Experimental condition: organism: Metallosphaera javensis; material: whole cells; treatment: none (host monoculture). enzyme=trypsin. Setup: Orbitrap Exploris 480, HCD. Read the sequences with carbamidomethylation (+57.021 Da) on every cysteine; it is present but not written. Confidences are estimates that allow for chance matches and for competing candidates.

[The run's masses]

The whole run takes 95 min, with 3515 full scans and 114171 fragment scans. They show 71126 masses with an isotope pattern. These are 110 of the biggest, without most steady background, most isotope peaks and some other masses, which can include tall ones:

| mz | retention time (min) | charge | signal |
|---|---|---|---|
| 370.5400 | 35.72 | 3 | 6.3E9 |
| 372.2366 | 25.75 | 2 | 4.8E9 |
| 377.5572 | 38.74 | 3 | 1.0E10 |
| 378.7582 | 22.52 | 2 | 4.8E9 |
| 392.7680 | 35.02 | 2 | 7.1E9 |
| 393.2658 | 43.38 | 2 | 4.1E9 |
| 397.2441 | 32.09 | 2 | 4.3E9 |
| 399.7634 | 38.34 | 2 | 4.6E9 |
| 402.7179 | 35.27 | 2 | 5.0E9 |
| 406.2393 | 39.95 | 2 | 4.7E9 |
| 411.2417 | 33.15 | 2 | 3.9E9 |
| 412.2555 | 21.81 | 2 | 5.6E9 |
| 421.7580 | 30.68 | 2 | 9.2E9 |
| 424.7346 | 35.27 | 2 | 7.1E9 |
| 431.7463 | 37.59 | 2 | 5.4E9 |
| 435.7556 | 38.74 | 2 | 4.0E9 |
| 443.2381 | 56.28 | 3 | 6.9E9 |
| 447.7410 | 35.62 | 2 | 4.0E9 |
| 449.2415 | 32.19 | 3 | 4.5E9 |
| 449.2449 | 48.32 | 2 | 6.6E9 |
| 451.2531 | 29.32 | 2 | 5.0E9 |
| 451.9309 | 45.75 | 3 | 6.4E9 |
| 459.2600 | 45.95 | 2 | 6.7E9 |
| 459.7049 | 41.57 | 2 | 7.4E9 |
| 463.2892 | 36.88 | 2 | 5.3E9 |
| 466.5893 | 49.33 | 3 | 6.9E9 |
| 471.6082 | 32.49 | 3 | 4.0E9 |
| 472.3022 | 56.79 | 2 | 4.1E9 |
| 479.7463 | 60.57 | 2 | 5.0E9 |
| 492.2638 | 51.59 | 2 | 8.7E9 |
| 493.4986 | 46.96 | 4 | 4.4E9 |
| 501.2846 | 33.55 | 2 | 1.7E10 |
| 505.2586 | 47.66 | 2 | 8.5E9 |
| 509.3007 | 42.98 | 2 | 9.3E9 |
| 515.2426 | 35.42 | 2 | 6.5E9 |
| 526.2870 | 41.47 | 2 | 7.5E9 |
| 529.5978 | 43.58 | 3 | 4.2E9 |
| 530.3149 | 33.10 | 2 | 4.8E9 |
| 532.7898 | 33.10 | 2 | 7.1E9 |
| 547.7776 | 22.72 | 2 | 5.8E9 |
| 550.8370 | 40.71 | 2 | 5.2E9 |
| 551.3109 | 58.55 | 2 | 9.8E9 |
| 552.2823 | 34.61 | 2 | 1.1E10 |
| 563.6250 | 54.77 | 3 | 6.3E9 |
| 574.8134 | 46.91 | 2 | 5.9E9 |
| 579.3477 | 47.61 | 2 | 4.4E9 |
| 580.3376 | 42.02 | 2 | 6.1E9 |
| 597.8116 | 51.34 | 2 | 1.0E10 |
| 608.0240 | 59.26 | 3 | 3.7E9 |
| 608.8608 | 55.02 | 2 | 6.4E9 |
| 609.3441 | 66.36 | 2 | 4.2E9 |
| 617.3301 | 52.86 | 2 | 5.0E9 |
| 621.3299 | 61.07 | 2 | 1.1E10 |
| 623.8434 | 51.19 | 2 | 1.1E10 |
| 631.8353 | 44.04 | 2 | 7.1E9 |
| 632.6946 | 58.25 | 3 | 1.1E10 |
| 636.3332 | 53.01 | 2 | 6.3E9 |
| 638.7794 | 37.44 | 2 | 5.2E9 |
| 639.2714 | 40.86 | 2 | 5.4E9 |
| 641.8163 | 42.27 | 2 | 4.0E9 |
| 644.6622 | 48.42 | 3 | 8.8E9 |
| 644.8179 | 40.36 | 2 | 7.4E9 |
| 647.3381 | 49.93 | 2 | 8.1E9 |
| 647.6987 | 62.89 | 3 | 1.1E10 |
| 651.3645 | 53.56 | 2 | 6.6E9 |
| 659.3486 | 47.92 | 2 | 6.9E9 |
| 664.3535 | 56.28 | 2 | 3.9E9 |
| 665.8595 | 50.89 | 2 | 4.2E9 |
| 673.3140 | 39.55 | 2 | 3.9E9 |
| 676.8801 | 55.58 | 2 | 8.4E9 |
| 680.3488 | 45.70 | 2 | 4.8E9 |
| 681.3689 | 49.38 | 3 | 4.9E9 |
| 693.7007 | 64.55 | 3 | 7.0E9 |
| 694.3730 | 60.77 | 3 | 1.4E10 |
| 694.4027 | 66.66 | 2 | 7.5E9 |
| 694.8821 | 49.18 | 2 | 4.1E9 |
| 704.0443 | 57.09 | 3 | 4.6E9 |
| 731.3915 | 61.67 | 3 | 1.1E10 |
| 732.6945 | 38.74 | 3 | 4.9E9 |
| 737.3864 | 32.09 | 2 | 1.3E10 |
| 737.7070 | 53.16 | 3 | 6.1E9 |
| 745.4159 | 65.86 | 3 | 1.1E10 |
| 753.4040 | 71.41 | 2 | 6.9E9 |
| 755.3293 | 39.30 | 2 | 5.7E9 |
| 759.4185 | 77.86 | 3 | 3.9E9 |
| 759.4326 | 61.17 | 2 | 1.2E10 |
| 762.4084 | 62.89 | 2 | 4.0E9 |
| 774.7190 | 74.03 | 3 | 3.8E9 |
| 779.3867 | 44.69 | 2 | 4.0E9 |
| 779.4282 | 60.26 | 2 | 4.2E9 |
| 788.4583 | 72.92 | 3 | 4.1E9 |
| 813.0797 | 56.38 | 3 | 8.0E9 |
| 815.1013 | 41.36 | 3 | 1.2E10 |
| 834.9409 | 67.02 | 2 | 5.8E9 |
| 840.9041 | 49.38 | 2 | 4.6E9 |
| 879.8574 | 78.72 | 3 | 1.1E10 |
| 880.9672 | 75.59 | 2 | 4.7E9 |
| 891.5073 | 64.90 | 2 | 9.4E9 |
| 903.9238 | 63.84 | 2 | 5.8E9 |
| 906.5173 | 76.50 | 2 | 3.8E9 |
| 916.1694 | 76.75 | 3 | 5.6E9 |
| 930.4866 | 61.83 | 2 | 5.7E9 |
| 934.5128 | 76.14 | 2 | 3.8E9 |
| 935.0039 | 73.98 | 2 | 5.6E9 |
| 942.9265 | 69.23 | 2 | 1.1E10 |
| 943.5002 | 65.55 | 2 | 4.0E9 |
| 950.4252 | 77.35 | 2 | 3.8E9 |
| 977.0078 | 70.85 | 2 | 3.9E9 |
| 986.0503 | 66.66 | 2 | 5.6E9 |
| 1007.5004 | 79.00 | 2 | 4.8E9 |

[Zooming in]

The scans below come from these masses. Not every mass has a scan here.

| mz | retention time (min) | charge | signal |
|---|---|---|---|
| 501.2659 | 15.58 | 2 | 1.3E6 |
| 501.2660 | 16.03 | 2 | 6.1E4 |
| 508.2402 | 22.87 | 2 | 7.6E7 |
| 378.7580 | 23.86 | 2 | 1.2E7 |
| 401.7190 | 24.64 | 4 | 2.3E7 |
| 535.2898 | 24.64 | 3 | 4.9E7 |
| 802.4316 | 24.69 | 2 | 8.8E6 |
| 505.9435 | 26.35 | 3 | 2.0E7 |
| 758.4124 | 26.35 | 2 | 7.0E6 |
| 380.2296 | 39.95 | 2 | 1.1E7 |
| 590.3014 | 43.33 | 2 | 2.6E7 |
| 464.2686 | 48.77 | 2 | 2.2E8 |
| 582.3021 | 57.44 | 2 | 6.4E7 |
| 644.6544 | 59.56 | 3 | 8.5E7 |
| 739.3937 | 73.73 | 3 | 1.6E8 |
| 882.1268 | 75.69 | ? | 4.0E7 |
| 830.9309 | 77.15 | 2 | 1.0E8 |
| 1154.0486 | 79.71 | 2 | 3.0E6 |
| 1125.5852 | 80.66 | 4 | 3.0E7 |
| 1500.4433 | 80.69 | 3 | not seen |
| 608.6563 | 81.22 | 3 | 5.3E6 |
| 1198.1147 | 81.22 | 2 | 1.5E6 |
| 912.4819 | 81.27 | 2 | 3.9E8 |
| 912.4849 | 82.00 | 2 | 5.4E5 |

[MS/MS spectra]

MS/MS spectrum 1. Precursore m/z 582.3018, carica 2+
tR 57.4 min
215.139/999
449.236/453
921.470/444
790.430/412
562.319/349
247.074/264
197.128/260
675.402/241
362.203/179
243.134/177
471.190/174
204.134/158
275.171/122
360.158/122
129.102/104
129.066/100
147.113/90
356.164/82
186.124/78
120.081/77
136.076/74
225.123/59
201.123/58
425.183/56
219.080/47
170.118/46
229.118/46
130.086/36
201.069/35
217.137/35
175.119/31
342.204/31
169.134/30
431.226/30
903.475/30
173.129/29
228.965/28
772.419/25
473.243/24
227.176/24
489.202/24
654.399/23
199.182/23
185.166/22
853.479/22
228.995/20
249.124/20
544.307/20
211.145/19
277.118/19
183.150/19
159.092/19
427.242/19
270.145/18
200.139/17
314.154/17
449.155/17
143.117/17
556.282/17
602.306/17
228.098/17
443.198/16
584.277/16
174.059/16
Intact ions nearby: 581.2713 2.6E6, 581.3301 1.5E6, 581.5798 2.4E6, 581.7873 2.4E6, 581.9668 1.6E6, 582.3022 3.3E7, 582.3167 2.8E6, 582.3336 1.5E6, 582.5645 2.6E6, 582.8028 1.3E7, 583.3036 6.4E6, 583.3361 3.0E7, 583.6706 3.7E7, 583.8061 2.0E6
Putative peptide: EIMDLLSSAGK 0.99
Assigned peaks: 129.066: int AG, 129.102: y1-H2O, 130.086: y1-NH3, 147.113: y1, 173.129: int LS-CO, 186.124: y2-H2O, 199.182: int LL-CO, 201.123: int LS, 204.134: y2, 215.139: a2, 219.080: int MD-CO, 225.123: y5 2+, 227.176: int LL, 229.118: int DL, 243.134: b2, 247.074: int MD, 275.171: y3, 342.204: int DLL, 356.164: b3-H2O, 360.158: int IMD, 362.203: y4, 431.226: y5-H2O, 449.236: y5, 471.190: b4-H2O, 473.243: int IMDL, 489.202: b4, 544.307: y6-H2O, 562.319: y6, 584.277: b5-H2O, 675.402: y7, 772.419: y8-H2O, 790.430: y8, 921.470: y9

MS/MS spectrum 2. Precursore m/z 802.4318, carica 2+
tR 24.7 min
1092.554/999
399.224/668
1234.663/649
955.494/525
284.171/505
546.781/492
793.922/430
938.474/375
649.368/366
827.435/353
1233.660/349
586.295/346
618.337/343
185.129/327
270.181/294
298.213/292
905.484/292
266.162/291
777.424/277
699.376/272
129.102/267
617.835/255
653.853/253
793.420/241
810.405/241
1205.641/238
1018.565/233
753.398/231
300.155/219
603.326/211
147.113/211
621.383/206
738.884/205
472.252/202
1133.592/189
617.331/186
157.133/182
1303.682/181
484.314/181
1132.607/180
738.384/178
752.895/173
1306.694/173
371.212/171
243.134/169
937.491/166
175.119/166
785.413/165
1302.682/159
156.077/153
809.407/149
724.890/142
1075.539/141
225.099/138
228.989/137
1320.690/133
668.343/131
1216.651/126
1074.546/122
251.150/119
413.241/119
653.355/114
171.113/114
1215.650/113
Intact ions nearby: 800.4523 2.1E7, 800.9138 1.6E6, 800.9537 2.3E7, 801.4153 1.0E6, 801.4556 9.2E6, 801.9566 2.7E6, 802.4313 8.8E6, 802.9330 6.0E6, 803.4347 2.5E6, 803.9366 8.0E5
Putative peptide: VGLEIHQQINTSHK 0.99
Assigned peaks: 129.102: a2, 147.113: y1, 171.113: int GL, 225.099: int SH, 243.134: int LE, 251.150: int IH, 266.162: y2-H2O, 270.181: b3, 284.171: y2, 300.155: int GLE, 399.224: b4, 413.241: int GLEI, 472.252: y4, 546.781: y9 2+, 586.295: y5, 603.326: y10 2+, 617.331: b11 2+, 617.835: b11 2+ iso1, 618.337: b11 2+ iso2, 649.368: b6, 699.376: y6, 752.895: y13 2+, 753.398: y13 2+ iso1, 777.424: b7, 793.420: precursor-H2O 2+, 793.922: precursor-NH3 2+, 810.405: y7-NH3, 827.435: y7, 905.484: b8, 937.491: y8-H2O, 938.474: y8-NH3, 955.494: y8, 1018.565: b9, 1074.546: y9-H2O, 1092.554: y9, 1132.607: b10, 1205.641: y10, 1215.650: b11-H2O, 1216.651: b11-H2O iso1, 1233.660: b11, 1302.682: b12-H2O, 1303.682: b12-H2O iso1, 1320.690: b12

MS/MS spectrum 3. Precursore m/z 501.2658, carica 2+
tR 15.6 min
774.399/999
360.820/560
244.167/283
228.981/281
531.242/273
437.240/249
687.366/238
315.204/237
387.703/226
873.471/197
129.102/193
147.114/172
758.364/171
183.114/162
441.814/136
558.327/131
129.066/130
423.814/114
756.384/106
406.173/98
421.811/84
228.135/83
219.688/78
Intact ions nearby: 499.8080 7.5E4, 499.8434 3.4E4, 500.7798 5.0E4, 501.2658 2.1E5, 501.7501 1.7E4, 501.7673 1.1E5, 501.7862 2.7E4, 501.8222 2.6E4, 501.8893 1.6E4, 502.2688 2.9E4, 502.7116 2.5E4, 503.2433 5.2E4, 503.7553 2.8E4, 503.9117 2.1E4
Putative peptide: GAVSEKDAPK 0.99
Assigned peaks: 129.066: b2, 129.102: y1-H2O, 147.114: y1, 228.135: b3, 244.167: y2, 315.204: y3, 387.703: y7 2+, 437.240: y8 2+, 558.327: y5, 687.366: y6, 756.384: y7-H2O, 758.364: b8, 774.399: y7, 873.471: y8

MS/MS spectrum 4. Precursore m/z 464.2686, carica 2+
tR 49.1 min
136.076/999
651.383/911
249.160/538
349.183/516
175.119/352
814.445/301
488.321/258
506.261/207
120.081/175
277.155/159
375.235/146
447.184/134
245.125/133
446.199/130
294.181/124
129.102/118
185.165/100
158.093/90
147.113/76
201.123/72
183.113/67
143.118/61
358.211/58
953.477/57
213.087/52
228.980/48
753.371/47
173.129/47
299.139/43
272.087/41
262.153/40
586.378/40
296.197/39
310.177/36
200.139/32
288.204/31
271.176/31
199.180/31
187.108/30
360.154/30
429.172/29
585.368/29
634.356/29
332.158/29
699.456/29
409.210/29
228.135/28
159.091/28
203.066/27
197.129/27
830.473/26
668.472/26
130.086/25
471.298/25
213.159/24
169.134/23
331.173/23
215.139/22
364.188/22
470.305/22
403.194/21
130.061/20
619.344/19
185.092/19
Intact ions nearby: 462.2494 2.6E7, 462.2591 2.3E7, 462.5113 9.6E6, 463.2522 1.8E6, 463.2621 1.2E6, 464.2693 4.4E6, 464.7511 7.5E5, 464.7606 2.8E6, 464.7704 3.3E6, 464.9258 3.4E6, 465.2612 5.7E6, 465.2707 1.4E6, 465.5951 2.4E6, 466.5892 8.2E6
Putative peptide: LYYLSLR 0.98
Assigned peaks: 136.076: immonium Y, 158.093: y1-NH3, 173.129: int LS-CO, 175.119: y1, 183.113: int LS-H2O, 201.123: int LS, 249.160: a2, 271.176: y2-NH3, 277.155: b2, 288.204: y2, 358.211: y3-NH3, 364.188: int YLS, 375.235: y3, 470.305: y4-H2O, 471.298: y4-NH3, 488.321: y4, 634.356: y5-NH3, 651.383: y5, 814.445: y6

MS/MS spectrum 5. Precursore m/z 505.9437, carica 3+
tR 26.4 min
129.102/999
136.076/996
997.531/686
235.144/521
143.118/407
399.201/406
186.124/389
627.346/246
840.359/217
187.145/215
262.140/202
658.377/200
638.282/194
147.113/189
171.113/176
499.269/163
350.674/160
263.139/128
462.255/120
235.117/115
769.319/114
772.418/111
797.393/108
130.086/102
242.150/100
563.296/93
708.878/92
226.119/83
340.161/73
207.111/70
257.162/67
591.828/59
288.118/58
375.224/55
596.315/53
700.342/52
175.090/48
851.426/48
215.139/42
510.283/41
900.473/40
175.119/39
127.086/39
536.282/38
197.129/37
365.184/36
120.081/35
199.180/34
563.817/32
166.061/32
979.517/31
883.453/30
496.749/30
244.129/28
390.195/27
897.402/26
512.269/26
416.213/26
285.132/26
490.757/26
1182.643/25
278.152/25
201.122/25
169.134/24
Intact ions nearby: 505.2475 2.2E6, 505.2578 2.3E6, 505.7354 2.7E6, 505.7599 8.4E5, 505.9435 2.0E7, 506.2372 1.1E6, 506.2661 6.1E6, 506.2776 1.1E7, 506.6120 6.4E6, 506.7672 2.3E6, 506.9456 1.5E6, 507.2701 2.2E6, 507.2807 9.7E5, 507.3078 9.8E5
Putative peptide: VYAGKPQNPVSLDK 0.99
Assigned peaks: 129.102: y1-H2O, 130.086: y1-NH3, 136.076: immonium Y, 147.113: y1, 169.134: int PV-CO, 186.124: int GK, 197.129: int PV, 201.122: int SL, 226.119: int PQ, 235.144: a2, 244.129: y2-H2O, 257.162: int AGK, 262.140: y2, 263.139: b2, 340.161: int PQN, 375.224: y3, 462.255: y4, 490.757: y9-NH3 2+, 499.269: y9 2+, 512.269: int PVSLD, 536.282: int PQNPV, 591.828: y11 2+, 627.346: y12 2+, 658.377: y6, 708.878: y13 2+, 772.418: y7, 883.453: y8-NH3, 900.473: y8, 979.517: y9-H2O, 997.531: y9, 1182.643: y11

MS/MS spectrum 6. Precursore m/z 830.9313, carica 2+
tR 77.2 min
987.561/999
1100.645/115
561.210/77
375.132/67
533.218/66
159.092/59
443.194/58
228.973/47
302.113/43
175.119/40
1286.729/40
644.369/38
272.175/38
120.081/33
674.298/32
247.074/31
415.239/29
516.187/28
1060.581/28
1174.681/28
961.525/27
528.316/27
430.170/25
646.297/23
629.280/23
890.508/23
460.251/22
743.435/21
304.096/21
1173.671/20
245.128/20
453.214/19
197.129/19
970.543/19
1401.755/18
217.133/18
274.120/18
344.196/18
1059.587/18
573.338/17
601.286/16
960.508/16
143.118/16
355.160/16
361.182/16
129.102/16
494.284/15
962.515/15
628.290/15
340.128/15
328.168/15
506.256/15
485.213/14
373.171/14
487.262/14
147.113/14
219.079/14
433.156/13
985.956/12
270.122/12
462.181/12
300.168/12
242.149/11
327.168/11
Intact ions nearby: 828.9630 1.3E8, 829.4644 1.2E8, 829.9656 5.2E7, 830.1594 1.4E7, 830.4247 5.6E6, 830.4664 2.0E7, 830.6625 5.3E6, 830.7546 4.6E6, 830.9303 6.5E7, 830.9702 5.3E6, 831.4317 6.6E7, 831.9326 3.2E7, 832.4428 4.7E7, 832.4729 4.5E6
Putative peptide: AGMDWIPFVAIAGE(me)R(me) 0.85
Assigned peaks: 120.081: immonium F, 159.092: immonium W, 217.133: int PF-CO, 219.079: int MD-CO, 242.149: int IAG, 245.128: int PF, 247.074: int MD, 272.175: int WI-CO, 274.120: int DW-CO, 300.168: int WI, 302.113: int DW, 304.096: int GMD, 344.196: int PFV, 375.132: b4, 433.156: int MDW, 460.251: y4, 494.284: y9 2+, 528.316: int PFVAI, 533.218: a5, 561.210: b5, 573.338: y5, 644.369: y6, 646.297: a6, 674.298: b6, 743.435: y7, 890.508: y8, 970.543: y9-NH3, 987.561: y9, 1100.645: y10, 1286.729: y11, 1401.755: y12

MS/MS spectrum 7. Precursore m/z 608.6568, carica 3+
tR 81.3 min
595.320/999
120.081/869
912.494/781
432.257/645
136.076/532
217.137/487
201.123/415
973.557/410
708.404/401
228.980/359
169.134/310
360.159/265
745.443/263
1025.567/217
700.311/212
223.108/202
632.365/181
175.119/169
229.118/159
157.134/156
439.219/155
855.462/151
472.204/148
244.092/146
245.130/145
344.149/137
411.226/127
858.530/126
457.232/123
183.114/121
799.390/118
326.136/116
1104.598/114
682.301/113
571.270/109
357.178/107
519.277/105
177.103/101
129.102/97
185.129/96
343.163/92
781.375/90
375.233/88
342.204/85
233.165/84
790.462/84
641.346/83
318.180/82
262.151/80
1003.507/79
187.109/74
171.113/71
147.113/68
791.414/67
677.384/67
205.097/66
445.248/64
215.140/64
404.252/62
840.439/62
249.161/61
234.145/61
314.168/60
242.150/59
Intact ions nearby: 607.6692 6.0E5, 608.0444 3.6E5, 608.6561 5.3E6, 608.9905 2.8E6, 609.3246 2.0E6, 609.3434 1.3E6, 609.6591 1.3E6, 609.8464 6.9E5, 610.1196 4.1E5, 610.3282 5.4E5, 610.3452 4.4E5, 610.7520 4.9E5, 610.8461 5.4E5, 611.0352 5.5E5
Putative peptide: EVDIQDVIGFLYGLSR 0.99
Assigned peaks: 120.081: immonium F, 136.076: immonium Y, 171.113: int IG, 175.119: y1, 177.103: int GF-CO, 201.123: a2, 205.097: int GF, 229.118: b2, 242.150: int IQ, 244.092: int QD, 262.151: y2, 318.180: int IGF, 326.136: b3-H2O, 343.163: int QDV, 344.149: b3, 357.178: int DIQ, 375.233: y3, 432.257: y4, 439.219: b4-H2O, 457.232: b4, 472.204: int DIQD, 595.320: y5, 682.301: b6-H2O, 700.311: b6, 708.404: y6, 781.375: b7-H2O, 799.390: b7, 855.462: y7, 912.494: y8, 1025.567: y9
Apparently also in the isolation window: IMDIIIDAVSK (2+), giving 147.113: y1, 234.145: y2, 245.130: b2, 360.159: b3, 404.252: y4, 519.277: y5, 632.365: y6, 745.443: y7, 858.530: y8, 973.557: y9, 1104.598: y10

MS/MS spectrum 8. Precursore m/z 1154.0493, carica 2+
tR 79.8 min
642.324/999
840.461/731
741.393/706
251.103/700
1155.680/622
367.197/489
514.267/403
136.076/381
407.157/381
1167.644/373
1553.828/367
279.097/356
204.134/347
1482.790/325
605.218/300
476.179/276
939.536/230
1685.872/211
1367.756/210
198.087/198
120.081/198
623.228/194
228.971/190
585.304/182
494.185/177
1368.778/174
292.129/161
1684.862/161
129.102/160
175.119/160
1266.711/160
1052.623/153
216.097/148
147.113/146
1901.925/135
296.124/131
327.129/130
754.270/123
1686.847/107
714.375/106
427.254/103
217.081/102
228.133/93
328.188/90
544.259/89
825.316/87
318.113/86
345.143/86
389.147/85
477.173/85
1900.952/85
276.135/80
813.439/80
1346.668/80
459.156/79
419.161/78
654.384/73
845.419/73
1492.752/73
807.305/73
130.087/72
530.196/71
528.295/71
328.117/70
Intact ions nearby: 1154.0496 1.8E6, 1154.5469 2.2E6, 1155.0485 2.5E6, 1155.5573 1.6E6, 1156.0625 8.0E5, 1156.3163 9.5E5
Putative peptide: DYQSEMADTVDLVVVGAFYGK 0.99
Assigned peaks: 120.081: immonium F, 129.102: y1-H2O, 130.087: y1-NH3, 136.076: immonium Y, 147.113: y1, 198.087: int QS-H2O, 204.134: y2, 216.097: int QS, 217.081: int SE, 228.133: int VGA, 251.103: a2, 276.135: int GAF, 279.097: b2, 292.129: int YQ, 318.113: int MAD, 327.129: int QSE-H2O, 328.188: int VDL, 345.143: int QSE, 367.197: y3, 389.147: b3-H2O, 407.157: b3, 419.161: int SEMA, 427.254: int VDLV, 476.179: b4-H2O, 494.185: b4, 514.267: y4, 585.304: y5, 605.218: b5-H2O, 623.228: b5, 642.324: y6, 741.393: y7, 754.270: b6, 807.305: b7-H2O, 825.316: b7, 840.461: y8, 939.536: y9, 1052.623: y10, 1167.644: y11, 1266.711: y12, 1367.756: y13, 1482.790: y14, 1553.828: y15, 1684.862: y16, 1685.872: y16 iso1, 1900.952: y18

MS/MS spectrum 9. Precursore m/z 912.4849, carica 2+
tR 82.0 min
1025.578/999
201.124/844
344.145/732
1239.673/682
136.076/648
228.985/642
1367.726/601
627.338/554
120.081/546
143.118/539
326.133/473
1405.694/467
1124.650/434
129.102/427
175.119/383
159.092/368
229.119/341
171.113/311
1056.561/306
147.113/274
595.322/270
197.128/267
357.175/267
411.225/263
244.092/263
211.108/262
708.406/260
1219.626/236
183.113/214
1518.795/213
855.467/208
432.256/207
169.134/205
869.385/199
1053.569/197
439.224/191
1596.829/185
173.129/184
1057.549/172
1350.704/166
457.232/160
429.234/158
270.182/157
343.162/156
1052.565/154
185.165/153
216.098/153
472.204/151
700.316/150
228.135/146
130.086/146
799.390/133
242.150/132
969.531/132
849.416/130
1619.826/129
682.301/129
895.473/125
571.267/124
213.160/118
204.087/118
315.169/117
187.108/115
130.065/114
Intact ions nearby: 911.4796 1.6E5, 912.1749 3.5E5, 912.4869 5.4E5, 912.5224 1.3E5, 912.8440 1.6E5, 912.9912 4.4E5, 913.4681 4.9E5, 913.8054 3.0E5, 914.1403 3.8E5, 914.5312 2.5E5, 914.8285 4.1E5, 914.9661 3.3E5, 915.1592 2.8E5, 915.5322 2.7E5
Same neutral mass as scan 7, at another charge. The peaks in common include that scan's b6, b7, y1, y4, y5, y6, y7 and y9.
Putative peptide: EVDIQDVIGFLYGLSR 0.99
Assigned peaks: 120.081: immonium F, 136.076: immonium Y, 143.118: int IG-CO, 171.113: int IG, 175.119: y1, 185.165: int VI-CO, 201.124: a2, 211.108: b2-H2O, 213.160: int VI, 216.098: int QD-CO, 229.119: b2, 242.150: int IQ, 244.092: int QD, 270.182: int VIG, 326.133: b3-H2O, 343.162: int QDV, 344.145: b3, 357.175: int DIQ, 429.234: a4, 432.256: y4, 439.224: b4-H2O, 457.232: b4, 472.204: int DIQD, 595.322: y5, 682.301: b6-H2O, 700.316: b6, 708.406: y6, 799.390: b7, 855.467: y7, 895.473: y8-NH3, 1025.578: y9, 1124.650: y10, 1239.673: y11, 1350.704: y12-NH3, 1367.726: y12

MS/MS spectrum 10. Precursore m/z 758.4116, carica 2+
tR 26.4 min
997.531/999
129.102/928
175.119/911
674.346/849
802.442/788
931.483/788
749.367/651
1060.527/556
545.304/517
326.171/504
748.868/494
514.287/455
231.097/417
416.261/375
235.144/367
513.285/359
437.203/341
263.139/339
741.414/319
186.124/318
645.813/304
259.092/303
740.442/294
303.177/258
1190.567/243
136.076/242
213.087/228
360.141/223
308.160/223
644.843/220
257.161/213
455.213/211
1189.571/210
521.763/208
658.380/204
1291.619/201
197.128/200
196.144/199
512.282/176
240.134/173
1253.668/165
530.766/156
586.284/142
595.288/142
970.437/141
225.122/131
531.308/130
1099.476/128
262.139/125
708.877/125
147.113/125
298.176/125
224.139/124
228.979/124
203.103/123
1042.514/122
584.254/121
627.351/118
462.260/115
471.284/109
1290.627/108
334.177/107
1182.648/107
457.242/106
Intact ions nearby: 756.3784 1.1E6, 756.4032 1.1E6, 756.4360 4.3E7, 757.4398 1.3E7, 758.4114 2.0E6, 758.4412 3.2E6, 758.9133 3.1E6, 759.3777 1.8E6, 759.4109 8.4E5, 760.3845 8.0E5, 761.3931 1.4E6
The same neutral mass as scan 5, at another charge and at about the same time. Recurring here: that scan's y1, y2, y4, y6, y9, y11, y12 2+ and y13 2+.
Putative peptide: VYAGKPQNPVSLDK 0.99
Assigned peaks: 129.102: y1-H2O, 136.076: immonium Y, 147.113: y1, 235.144: a2, 262.139: y2, 263.139: b2, 334.177: b3, 462.260: y4, 627.351: y12 2+, 658.380: y6, 708.877: y13 2+, 997.531: y9, 1182.648: y11, 1253.668: y12

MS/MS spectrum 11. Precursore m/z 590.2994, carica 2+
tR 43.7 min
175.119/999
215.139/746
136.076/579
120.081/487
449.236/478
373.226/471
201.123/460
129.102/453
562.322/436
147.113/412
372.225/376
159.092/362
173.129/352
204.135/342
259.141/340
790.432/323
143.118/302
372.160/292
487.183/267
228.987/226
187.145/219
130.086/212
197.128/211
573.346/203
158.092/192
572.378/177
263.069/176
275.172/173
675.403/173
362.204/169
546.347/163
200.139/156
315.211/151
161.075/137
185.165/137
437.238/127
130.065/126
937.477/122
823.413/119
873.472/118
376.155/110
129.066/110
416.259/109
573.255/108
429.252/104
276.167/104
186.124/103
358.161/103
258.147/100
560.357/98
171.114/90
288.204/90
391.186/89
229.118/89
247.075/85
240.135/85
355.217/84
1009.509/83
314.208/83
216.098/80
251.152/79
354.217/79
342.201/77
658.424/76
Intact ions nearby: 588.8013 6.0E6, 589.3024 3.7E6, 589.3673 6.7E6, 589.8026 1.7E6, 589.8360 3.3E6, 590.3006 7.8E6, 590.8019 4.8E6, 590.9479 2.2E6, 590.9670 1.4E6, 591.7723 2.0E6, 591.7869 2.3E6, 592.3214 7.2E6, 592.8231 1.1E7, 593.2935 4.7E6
Against scan 1, this peptide measures about 16.00 Da heavier. Shared peaks include that scan's y1, y2, y3, y4, y5, y6, y7 and y8. Moved by the same mass: that scan's y9 to 937.477.
Putative peptide: EIM(ox)DLLSSAGK 0.99
Assigned peaks: 129.102: y1-H2O, 130.086: y1-NH3, 147.113: y1, 186.124: y2-H2O, 204.135: y2, 215.139: a2, 216.098: int SAG, 258.147: y3-NH3, 275.172: y3, 314.208: int LLS, 342.201: int DLL, 362.204: y4, 372.160: b3-H2O, 376.155: int IM(ox)D, 449.236: y5, 487.183: b4-H2O, 562.322: y6, 675.403: y7, 790.432: y8, 873.472: y9-CH4SO, 937.477: y9

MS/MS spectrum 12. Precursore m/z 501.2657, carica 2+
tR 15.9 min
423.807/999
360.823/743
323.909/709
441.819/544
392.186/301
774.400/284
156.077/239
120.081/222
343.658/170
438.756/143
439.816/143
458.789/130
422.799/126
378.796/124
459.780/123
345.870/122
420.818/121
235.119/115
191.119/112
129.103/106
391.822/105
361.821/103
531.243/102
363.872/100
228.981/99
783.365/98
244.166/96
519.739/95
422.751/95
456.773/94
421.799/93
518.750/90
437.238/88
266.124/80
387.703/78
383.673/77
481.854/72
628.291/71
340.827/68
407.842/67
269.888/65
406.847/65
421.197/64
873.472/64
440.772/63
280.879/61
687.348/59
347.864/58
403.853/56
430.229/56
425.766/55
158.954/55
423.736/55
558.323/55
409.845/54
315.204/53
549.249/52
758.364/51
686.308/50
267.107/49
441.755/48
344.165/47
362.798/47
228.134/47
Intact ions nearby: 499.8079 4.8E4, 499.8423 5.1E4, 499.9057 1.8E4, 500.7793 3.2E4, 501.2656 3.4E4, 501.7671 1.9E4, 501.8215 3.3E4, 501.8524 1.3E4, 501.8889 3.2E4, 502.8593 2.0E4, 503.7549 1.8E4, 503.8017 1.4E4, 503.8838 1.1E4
Same precursor as scan 3 and at about the same time. The peaks in common include scan 3's b8, y2, y3, y5, y7, y7 2+, y8 and y8 2+.
Putative peptide: GAVSEKDAPK 0.90
Assigned peaks: 129.103: y1-H2O, 228.134: b3, 244.166: y2, 315.204: y3, 344.165: b7 2+, 387.703: y7 2+, 430.229: y4, 437.238: y8 2+, 558.323: y5, 758.364: b8, 774.400: y7, 873.472: y8

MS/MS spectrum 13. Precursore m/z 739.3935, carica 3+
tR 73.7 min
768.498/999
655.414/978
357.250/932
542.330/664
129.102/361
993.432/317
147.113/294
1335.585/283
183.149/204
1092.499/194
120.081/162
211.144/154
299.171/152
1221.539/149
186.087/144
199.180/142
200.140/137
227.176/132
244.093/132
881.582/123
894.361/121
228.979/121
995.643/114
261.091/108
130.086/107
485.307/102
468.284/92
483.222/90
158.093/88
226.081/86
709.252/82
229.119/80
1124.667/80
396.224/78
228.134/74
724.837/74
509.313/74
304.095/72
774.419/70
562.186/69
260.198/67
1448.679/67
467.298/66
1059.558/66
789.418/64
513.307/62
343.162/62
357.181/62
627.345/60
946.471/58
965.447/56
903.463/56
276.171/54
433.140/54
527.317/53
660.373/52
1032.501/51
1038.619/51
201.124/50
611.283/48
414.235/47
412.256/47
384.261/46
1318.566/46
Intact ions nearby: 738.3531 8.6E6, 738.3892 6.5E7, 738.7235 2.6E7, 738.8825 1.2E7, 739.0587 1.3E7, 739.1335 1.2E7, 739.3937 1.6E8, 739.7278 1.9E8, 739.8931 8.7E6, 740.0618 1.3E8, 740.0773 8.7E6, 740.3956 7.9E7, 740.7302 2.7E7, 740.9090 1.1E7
Putative peptide: GDMEEFKGVVENIIIGQPIK 0.99
Assigned peaks: 120.081: immonium F, 129.102: y1-H2O, 130.086: y1-NH3, 147.113: y1, 158.093: int GQ-CO, 183.149: int PI-CO, 186.087: int GQ, 199.180: int II-CO, 200.140: int NI-CO, 201.124: int VE-CO, 211.144: int PI, 226.081: int EN-H2O, 227.176: int II, 228.134: int NI, 229.119: int VE, 244.093: int EN, 260.198: y2, 261.091: int ME, 276.171: int FK, 299.171: int IGQ, 304.095: b3, 343.162: int VEN, 357.250: y3, 384.261: int KGVV, 396.224: int IGQP, 412.256: int IIGQ, 433.140: b4, 467.298: y4-H2O, 468.284: y4-NH3, 485.307: y4, 542.330: y5, 562.186: b5, 611.283: b11 2+, 655.414: y6, 709.252: b6, 724.837: b13 2+, 768.498: y7, 881.582: y8, 894.361: b8, 993.432: b9, 1092.499: b10, 1124.667: y10, 1221.539: b11, 1318.566: b12-NH3, 1335.585: b12, 1448.679: b13

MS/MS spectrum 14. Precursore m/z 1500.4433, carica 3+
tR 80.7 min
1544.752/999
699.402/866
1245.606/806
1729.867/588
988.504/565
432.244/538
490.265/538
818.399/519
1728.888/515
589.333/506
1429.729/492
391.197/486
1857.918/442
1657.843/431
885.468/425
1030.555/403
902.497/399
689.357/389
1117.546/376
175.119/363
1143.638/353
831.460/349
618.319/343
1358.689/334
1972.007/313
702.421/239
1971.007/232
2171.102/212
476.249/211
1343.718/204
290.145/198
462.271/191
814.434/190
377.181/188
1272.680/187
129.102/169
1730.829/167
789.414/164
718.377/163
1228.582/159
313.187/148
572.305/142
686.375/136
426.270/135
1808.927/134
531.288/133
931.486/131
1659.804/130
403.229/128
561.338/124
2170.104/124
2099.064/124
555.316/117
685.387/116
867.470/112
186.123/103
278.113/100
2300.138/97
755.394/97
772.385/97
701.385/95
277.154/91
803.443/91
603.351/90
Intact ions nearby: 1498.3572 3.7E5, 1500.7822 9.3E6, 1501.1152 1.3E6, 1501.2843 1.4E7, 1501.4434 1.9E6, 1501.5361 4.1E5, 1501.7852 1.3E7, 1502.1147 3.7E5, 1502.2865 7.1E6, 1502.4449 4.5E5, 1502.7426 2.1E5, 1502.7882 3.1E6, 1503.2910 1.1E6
Putative peptide: LKESIDAGAPQLIVEDLWDLLQYHVATYFDNEIPGLPTSK 0.60
Assigned peaks: 129.102: y1-H2O, 432.244: y4, 462.271: y9-H2O 2+, 686.375: b6, 699.402: y7, 814.434: b8, 818.399: y15-NH3 2+, 867.470: b9-H2O, 885.468: b9

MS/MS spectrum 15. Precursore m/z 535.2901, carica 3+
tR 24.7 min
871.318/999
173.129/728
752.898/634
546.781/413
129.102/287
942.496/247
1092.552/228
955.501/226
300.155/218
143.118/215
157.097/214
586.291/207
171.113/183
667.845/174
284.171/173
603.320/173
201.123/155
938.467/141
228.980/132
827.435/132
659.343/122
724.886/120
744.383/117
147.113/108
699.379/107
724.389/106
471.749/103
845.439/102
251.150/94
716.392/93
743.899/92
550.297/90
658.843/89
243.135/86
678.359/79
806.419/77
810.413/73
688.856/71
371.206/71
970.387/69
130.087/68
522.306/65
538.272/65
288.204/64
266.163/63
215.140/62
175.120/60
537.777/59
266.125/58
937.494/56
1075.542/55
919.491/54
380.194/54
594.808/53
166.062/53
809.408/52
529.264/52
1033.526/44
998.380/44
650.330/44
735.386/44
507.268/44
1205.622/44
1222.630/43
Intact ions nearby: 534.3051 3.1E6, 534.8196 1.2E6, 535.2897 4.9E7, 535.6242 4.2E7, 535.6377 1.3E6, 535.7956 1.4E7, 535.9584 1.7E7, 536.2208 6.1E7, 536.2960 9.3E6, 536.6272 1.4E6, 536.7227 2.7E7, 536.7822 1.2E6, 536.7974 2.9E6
Same neutral mass as scan 2, at another charge and at about the same time. The peaks in common include that scan's y5, y6, y7, y8, y9, y9 2+, y10 2+ and y13 2+.
Putative peptide: VGLEIHQQINTSHK 0.99
Assigned peaks: 129.102: a2, 130.087: y1-NH3, 143.118: int GL-CO, 147.113: y1, 157.097: b2, 171.113: int GL, 215.140: int LE-CO, 243.135: int LE, 251.150: int IH, 266.125: int HQ, 266.163: y2-H2O, 284.171: y2, 300.155: int GLE, 371.206: y3, 380.194: int EIH, 507.268: int IHQQ, 537.777: y9-H2O 2+, 538.272: y9-NH3 2+, 546.781: y9 2+, 586.291: y5, 594.808: y10-NH3 2+, 603.320: y10 2+, 658.843: y11-H2O 2+, 659.343: y11-H2O 2+ iso1, 667.845: y11 2+, 699.379: y6, 724.389: y12 2+, 724.886: y12 2+ iso1, 743.899: y13-H2O 2+, 744.383: y13-NH3 2+, 752.898: y13 2+, 810.413: y7-NH3, 827.435: y7, 937.494: y8-H2O, 938.467: y8-NH3, 955.501: y8, 1092.552: y9

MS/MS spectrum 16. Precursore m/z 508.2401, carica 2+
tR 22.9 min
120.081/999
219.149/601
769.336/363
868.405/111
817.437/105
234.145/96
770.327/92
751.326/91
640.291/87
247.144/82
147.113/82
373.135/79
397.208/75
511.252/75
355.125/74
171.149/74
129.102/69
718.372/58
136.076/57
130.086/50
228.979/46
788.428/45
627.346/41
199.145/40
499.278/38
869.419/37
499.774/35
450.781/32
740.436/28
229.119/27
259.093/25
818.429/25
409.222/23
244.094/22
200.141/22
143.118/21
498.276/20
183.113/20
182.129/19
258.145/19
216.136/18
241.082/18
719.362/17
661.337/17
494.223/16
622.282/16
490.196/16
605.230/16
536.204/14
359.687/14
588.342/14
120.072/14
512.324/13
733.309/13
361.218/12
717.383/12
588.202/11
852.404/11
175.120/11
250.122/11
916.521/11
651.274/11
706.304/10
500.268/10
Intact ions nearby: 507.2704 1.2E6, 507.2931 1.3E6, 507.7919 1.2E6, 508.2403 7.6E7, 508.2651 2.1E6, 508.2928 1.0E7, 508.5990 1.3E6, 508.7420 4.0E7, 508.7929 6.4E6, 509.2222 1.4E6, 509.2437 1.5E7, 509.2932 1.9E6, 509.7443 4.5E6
Putative peptide: no reliable match

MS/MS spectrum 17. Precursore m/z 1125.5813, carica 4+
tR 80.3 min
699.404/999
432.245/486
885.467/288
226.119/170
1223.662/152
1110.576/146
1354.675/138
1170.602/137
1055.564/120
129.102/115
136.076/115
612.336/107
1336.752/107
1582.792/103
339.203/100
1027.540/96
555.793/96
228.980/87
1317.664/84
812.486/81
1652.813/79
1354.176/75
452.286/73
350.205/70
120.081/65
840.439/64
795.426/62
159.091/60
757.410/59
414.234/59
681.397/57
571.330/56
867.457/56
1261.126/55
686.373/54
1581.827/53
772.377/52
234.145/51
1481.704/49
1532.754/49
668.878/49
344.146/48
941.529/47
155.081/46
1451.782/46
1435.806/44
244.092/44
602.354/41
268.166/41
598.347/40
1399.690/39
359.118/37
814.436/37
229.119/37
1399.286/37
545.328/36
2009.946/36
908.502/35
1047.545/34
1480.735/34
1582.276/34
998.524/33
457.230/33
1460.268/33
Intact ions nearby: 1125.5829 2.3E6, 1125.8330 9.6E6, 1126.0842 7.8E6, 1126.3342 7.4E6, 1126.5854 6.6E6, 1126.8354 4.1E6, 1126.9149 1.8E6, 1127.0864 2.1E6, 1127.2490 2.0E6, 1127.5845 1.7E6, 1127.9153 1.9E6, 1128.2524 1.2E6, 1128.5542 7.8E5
Putative peptide: LKESIDAGAPQLIVEDLWDLLQYHVATYFDNEIPGLPTSK 0.99
Assigned peaks: 120.081: immonium F, 129.102: y1-H2O, 136.076: immonium Y, 155.081: int PG, 159.091: immonium W, 226.119: int PQ, 229.119: int ID, 234.145: y2, 244.092: int NE, 268.166: int IPG, 339.203: int PQL, 344.146: int VED, 350.205: y7 2+, 359.118: int DNE, 414.234: y4-H2O, 432.245: y4, 452.286: int PQLI, 457.230: int IVED, 545.328: y5, 555.793: b11 2+, 602.354: y6, 612.336: b12 2+, 668.878: b13 2+, 681.397: y7-H2O, 686.373: b6, 699.404: y7, 757.410: b7, 812.486: y8, 814.436: b8, 840.439: b16 2+, 867.457: b9-H2O, 885.467: b9, 941.529: y9, 1047.545: b19 2+, 1055.564: y10, 1110.576: b11, 1170.602: y11, 1223.662: b12, 1261.126: y22 2+, 1317.664: y12, 1336.752: b13, 1354.176: y23 2+, 1354.675: y23 2+ iso1, 1435.806: b14, 1480.735: y13, 1532.754: y26 2+, 1582.276: y27 2+, 1652.813: y15

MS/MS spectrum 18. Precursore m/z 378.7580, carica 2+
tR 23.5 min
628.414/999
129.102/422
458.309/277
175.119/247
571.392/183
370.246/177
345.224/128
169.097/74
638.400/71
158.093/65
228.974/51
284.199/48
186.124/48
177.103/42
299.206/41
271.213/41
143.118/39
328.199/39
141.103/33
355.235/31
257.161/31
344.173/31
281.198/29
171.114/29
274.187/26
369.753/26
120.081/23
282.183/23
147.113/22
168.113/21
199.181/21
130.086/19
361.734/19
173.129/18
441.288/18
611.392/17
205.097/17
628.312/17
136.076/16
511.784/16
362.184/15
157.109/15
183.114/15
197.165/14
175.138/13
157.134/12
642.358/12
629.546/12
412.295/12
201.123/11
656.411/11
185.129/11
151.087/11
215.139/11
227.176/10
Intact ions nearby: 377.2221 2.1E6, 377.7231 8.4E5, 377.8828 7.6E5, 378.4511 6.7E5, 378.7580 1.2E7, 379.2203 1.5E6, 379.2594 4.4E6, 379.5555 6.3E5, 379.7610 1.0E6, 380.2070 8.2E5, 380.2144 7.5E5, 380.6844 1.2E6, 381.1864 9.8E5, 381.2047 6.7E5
Putative peptide: KGILAVR 0.99
Assigned peaks: 143.118: int GI-CO, 157.109: y1-H2O, 157.134: int LA-CO, 158.093: y1-NH3, 168.113: b2-H2O, 169.097: b2-NH3, 171.114: int GI, 175.119: y1, 185.129: int LA, 186.124: b2, 199.181: int IL-CO, 227.176: int IL, 257.161: y2-NH3, 271.213: a3, 274.187: y2, 281.198: b3-H2O, 282.183: b3-NH3, 284.199: int GIL, 299.206: b3, 328.199: y3-NH3, 345.224: y3, 355.235: int GILA, 369.753: precursor-H2O 2+, 370.246: precursor-NH3 2+, 412.295: b4, 458.309: y4, 571.392: y5, 611.392: y6-NH3, 628.414: y6

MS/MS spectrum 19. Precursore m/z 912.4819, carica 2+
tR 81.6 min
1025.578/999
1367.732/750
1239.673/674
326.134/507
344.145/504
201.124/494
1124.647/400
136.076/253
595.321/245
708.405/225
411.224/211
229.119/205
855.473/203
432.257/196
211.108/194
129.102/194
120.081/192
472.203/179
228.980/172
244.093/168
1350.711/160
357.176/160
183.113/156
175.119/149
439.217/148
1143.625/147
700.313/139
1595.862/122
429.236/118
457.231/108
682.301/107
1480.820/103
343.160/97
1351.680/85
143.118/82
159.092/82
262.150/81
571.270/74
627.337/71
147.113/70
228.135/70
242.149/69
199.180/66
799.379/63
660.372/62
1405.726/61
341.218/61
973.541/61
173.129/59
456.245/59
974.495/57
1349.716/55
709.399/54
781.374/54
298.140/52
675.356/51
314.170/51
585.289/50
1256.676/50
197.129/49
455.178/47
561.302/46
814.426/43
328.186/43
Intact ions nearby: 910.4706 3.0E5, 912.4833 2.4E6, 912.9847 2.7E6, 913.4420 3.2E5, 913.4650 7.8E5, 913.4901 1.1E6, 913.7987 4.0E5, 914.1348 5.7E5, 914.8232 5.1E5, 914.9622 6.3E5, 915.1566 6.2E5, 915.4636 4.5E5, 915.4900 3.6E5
The same neutral mass as scan 7, in a different charge state and at about the same time. Shared peaks include scan 7's b7, y1, y2, y4, y5, y6, y7 and y9.
Putative peptide: EVDIQDVIGFLYGLSR 0.99
Assigned peaks: 120.081: immonium F, 136.076: immonium Y, 175.119: y1, 201.124: a2, 211.108: b2-H2O, 229.119: b2, 242.149: int IQ, 244.093: int QD, 262.150: y2, 326.134: b3-H2O, 328.186: int VDI, 343.160: int QDV, 344.145: b3, 357.176: int DIQ, 429.236: a4, 432.257: y4, 439.217: b4-H2O, 456.245: int VDIQ, 457.231: b4, 472.203: int DIQD, 585.289: b5, 595.321: y5, 682.301: b6-H2O, 700.313: b6, 708.405: y6, 781.374: b7-H2O, 799.379: b7, 855.473: y7, 1025.578: y9, 1124.647: y10, 1239.673: y11, 1349.716: y12-H2O, 1350.711: y12-NH3, 1367.732: y12, 1480.820: y13

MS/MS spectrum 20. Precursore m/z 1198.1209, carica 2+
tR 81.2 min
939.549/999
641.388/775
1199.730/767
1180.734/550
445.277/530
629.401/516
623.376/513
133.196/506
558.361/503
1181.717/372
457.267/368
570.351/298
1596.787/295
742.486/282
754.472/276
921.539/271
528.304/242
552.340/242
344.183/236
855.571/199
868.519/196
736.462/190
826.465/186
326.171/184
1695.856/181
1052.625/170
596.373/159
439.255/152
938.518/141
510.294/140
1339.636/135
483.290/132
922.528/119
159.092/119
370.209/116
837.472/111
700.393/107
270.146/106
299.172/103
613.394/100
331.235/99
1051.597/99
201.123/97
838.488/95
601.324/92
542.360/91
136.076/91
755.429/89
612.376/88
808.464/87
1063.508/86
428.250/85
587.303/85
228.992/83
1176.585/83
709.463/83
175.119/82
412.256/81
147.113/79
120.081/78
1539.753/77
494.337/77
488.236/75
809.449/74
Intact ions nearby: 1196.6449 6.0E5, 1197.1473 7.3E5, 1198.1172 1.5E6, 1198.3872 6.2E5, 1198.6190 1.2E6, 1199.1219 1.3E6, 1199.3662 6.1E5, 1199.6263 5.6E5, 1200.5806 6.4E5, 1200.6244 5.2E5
Putative peptide: none found

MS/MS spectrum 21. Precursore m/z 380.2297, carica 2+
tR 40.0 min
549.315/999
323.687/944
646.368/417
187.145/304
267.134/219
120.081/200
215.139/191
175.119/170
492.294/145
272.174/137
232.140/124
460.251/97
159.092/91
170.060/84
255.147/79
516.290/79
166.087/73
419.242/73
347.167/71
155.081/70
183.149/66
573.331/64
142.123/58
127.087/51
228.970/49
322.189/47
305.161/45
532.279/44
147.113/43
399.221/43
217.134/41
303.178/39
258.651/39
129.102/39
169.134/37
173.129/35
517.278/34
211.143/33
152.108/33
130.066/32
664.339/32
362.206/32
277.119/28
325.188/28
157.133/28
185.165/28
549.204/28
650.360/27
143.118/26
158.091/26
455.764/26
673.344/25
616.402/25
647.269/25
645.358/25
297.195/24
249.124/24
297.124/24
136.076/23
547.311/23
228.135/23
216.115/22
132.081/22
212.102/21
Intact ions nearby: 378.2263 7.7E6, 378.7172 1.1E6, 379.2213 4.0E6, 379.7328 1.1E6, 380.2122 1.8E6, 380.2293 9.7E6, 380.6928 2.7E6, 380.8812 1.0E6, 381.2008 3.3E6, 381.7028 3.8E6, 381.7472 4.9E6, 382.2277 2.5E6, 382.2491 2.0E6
Putative peptide: LPGGLFR 0.99
Assigned peaks: 120.081: immonium F, 127.087: int PG-CO, 155.081: int PG, 158.091: y1-NH3, 175.119: y1, 183.149: a2, 211.143: b2, 212.102: int PGG, 228.135: int GGL, 297.195: a4, 305.161: y2-NH3, 322.189: y2, 323.687: y6 2+, 325.188: b4, 492.294: y4, 549.315: y5, 646.368: y6

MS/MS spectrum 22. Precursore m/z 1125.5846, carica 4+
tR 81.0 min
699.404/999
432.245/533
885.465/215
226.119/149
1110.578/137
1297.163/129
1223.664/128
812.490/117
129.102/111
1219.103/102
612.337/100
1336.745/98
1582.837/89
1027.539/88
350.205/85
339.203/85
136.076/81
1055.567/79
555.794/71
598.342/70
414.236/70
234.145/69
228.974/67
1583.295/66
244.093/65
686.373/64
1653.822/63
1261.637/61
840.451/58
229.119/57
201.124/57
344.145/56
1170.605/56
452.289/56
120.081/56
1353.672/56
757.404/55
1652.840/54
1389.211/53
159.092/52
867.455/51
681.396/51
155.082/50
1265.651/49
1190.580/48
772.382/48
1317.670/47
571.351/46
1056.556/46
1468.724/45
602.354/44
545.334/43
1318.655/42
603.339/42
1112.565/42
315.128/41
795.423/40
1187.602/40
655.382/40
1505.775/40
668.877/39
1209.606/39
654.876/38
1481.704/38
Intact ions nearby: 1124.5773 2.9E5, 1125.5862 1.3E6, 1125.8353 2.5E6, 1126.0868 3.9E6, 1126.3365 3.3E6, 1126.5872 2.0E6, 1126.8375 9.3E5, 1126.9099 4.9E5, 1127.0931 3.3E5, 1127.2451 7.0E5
The same precursor as scan 17. Shared peaks include that scan's y6, y7, y7 2+, y8, y10, y11, y12 and y15.
Putative peptide: LKESIDAGAPQLIVEDLWDLLQYHVATYFDNEIPGLPTSK 0.90
Assigned peaks: 120.081: immonium F, 129.102: y1-H2O, 136.076: immonium Y, 155.082: int PG, 159.092: y3-H2O 2+, 201.124: int SI, 226.119: int PQ, 229.119: int ID, 234.145: y2, 244.093: int NE, 315.128: int DAGA, 339.203: int PQL, 344.145: int VED, 350.205: y7 2+, 414.236: y4-H2O, 432.245: y4, 452.289: int PQLI, 545.334: y5, 555.794: b11 2+, 571.351: b5, 602.354: y6, 603.339: b12-H2O 2+, 612.337: b12 2+, 668.877: b13 2+, 681.396: y7-H2O, 686.373: b6, 699.404: y7, 757.404: b7, 812.490: y8, 840.451: b16 2+, 867.455: b9-H2O, 885.465: b9, 1055.567: y10, 1110.578: b11, 1170.605: y11, 1223.664: b12, 1317.670: y12, 1336.745: b13, 1582.837: b28-H2O 2+, 1583.295: b28-NH3 2+, 1652.840: y15

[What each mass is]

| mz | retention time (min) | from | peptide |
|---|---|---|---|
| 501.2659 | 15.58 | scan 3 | GAVSEKDAPK |
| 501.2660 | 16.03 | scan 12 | GAVSEKDAPK |
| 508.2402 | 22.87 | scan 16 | not assigned |
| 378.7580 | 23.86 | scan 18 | KGILAVR |
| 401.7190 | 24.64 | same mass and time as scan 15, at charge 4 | VGLEIHQQINTSHK |
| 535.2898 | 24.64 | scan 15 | VGLEIHQQINTSHK |
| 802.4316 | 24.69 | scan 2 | VGLEIHQQINTSHK |
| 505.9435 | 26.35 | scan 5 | VYAGKPQNPVSLDK |
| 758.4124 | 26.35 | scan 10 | VYAGKPQNPVSLDK |
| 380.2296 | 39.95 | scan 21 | LPGGLFR |
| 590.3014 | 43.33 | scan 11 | EIM(ox)DLLSSAGK |
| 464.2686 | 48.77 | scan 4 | LYYLSLR |
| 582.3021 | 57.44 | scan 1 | EIMDLLSSAGK |
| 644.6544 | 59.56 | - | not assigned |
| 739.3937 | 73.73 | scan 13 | GDMEEFKGVVENIIIGQPIK |
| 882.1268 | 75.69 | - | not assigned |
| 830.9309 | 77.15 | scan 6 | AGMDWIPFVAIAGE(me)R(me) |
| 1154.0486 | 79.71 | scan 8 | DYQSEMADTVDLVVVGAFYGK |
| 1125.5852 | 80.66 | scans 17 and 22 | LKESIDAGAPQLIVEDLWDLLQYHVATYFDNEIPGLPTSK |
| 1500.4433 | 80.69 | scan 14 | LKESIDAGAPQLIVEDLWDLLQYHVATYFDNEIPGLPTSK (uncertain) |
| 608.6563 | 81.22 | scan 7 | EVDIQDVIGFLYGLSR |
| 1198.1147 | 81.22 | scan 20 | not assigned |
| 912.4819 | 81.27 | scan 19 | EVDIQDVIGFLYGLSR |
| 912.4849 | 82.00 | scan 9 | EVDIQDVIGFLYGLSR |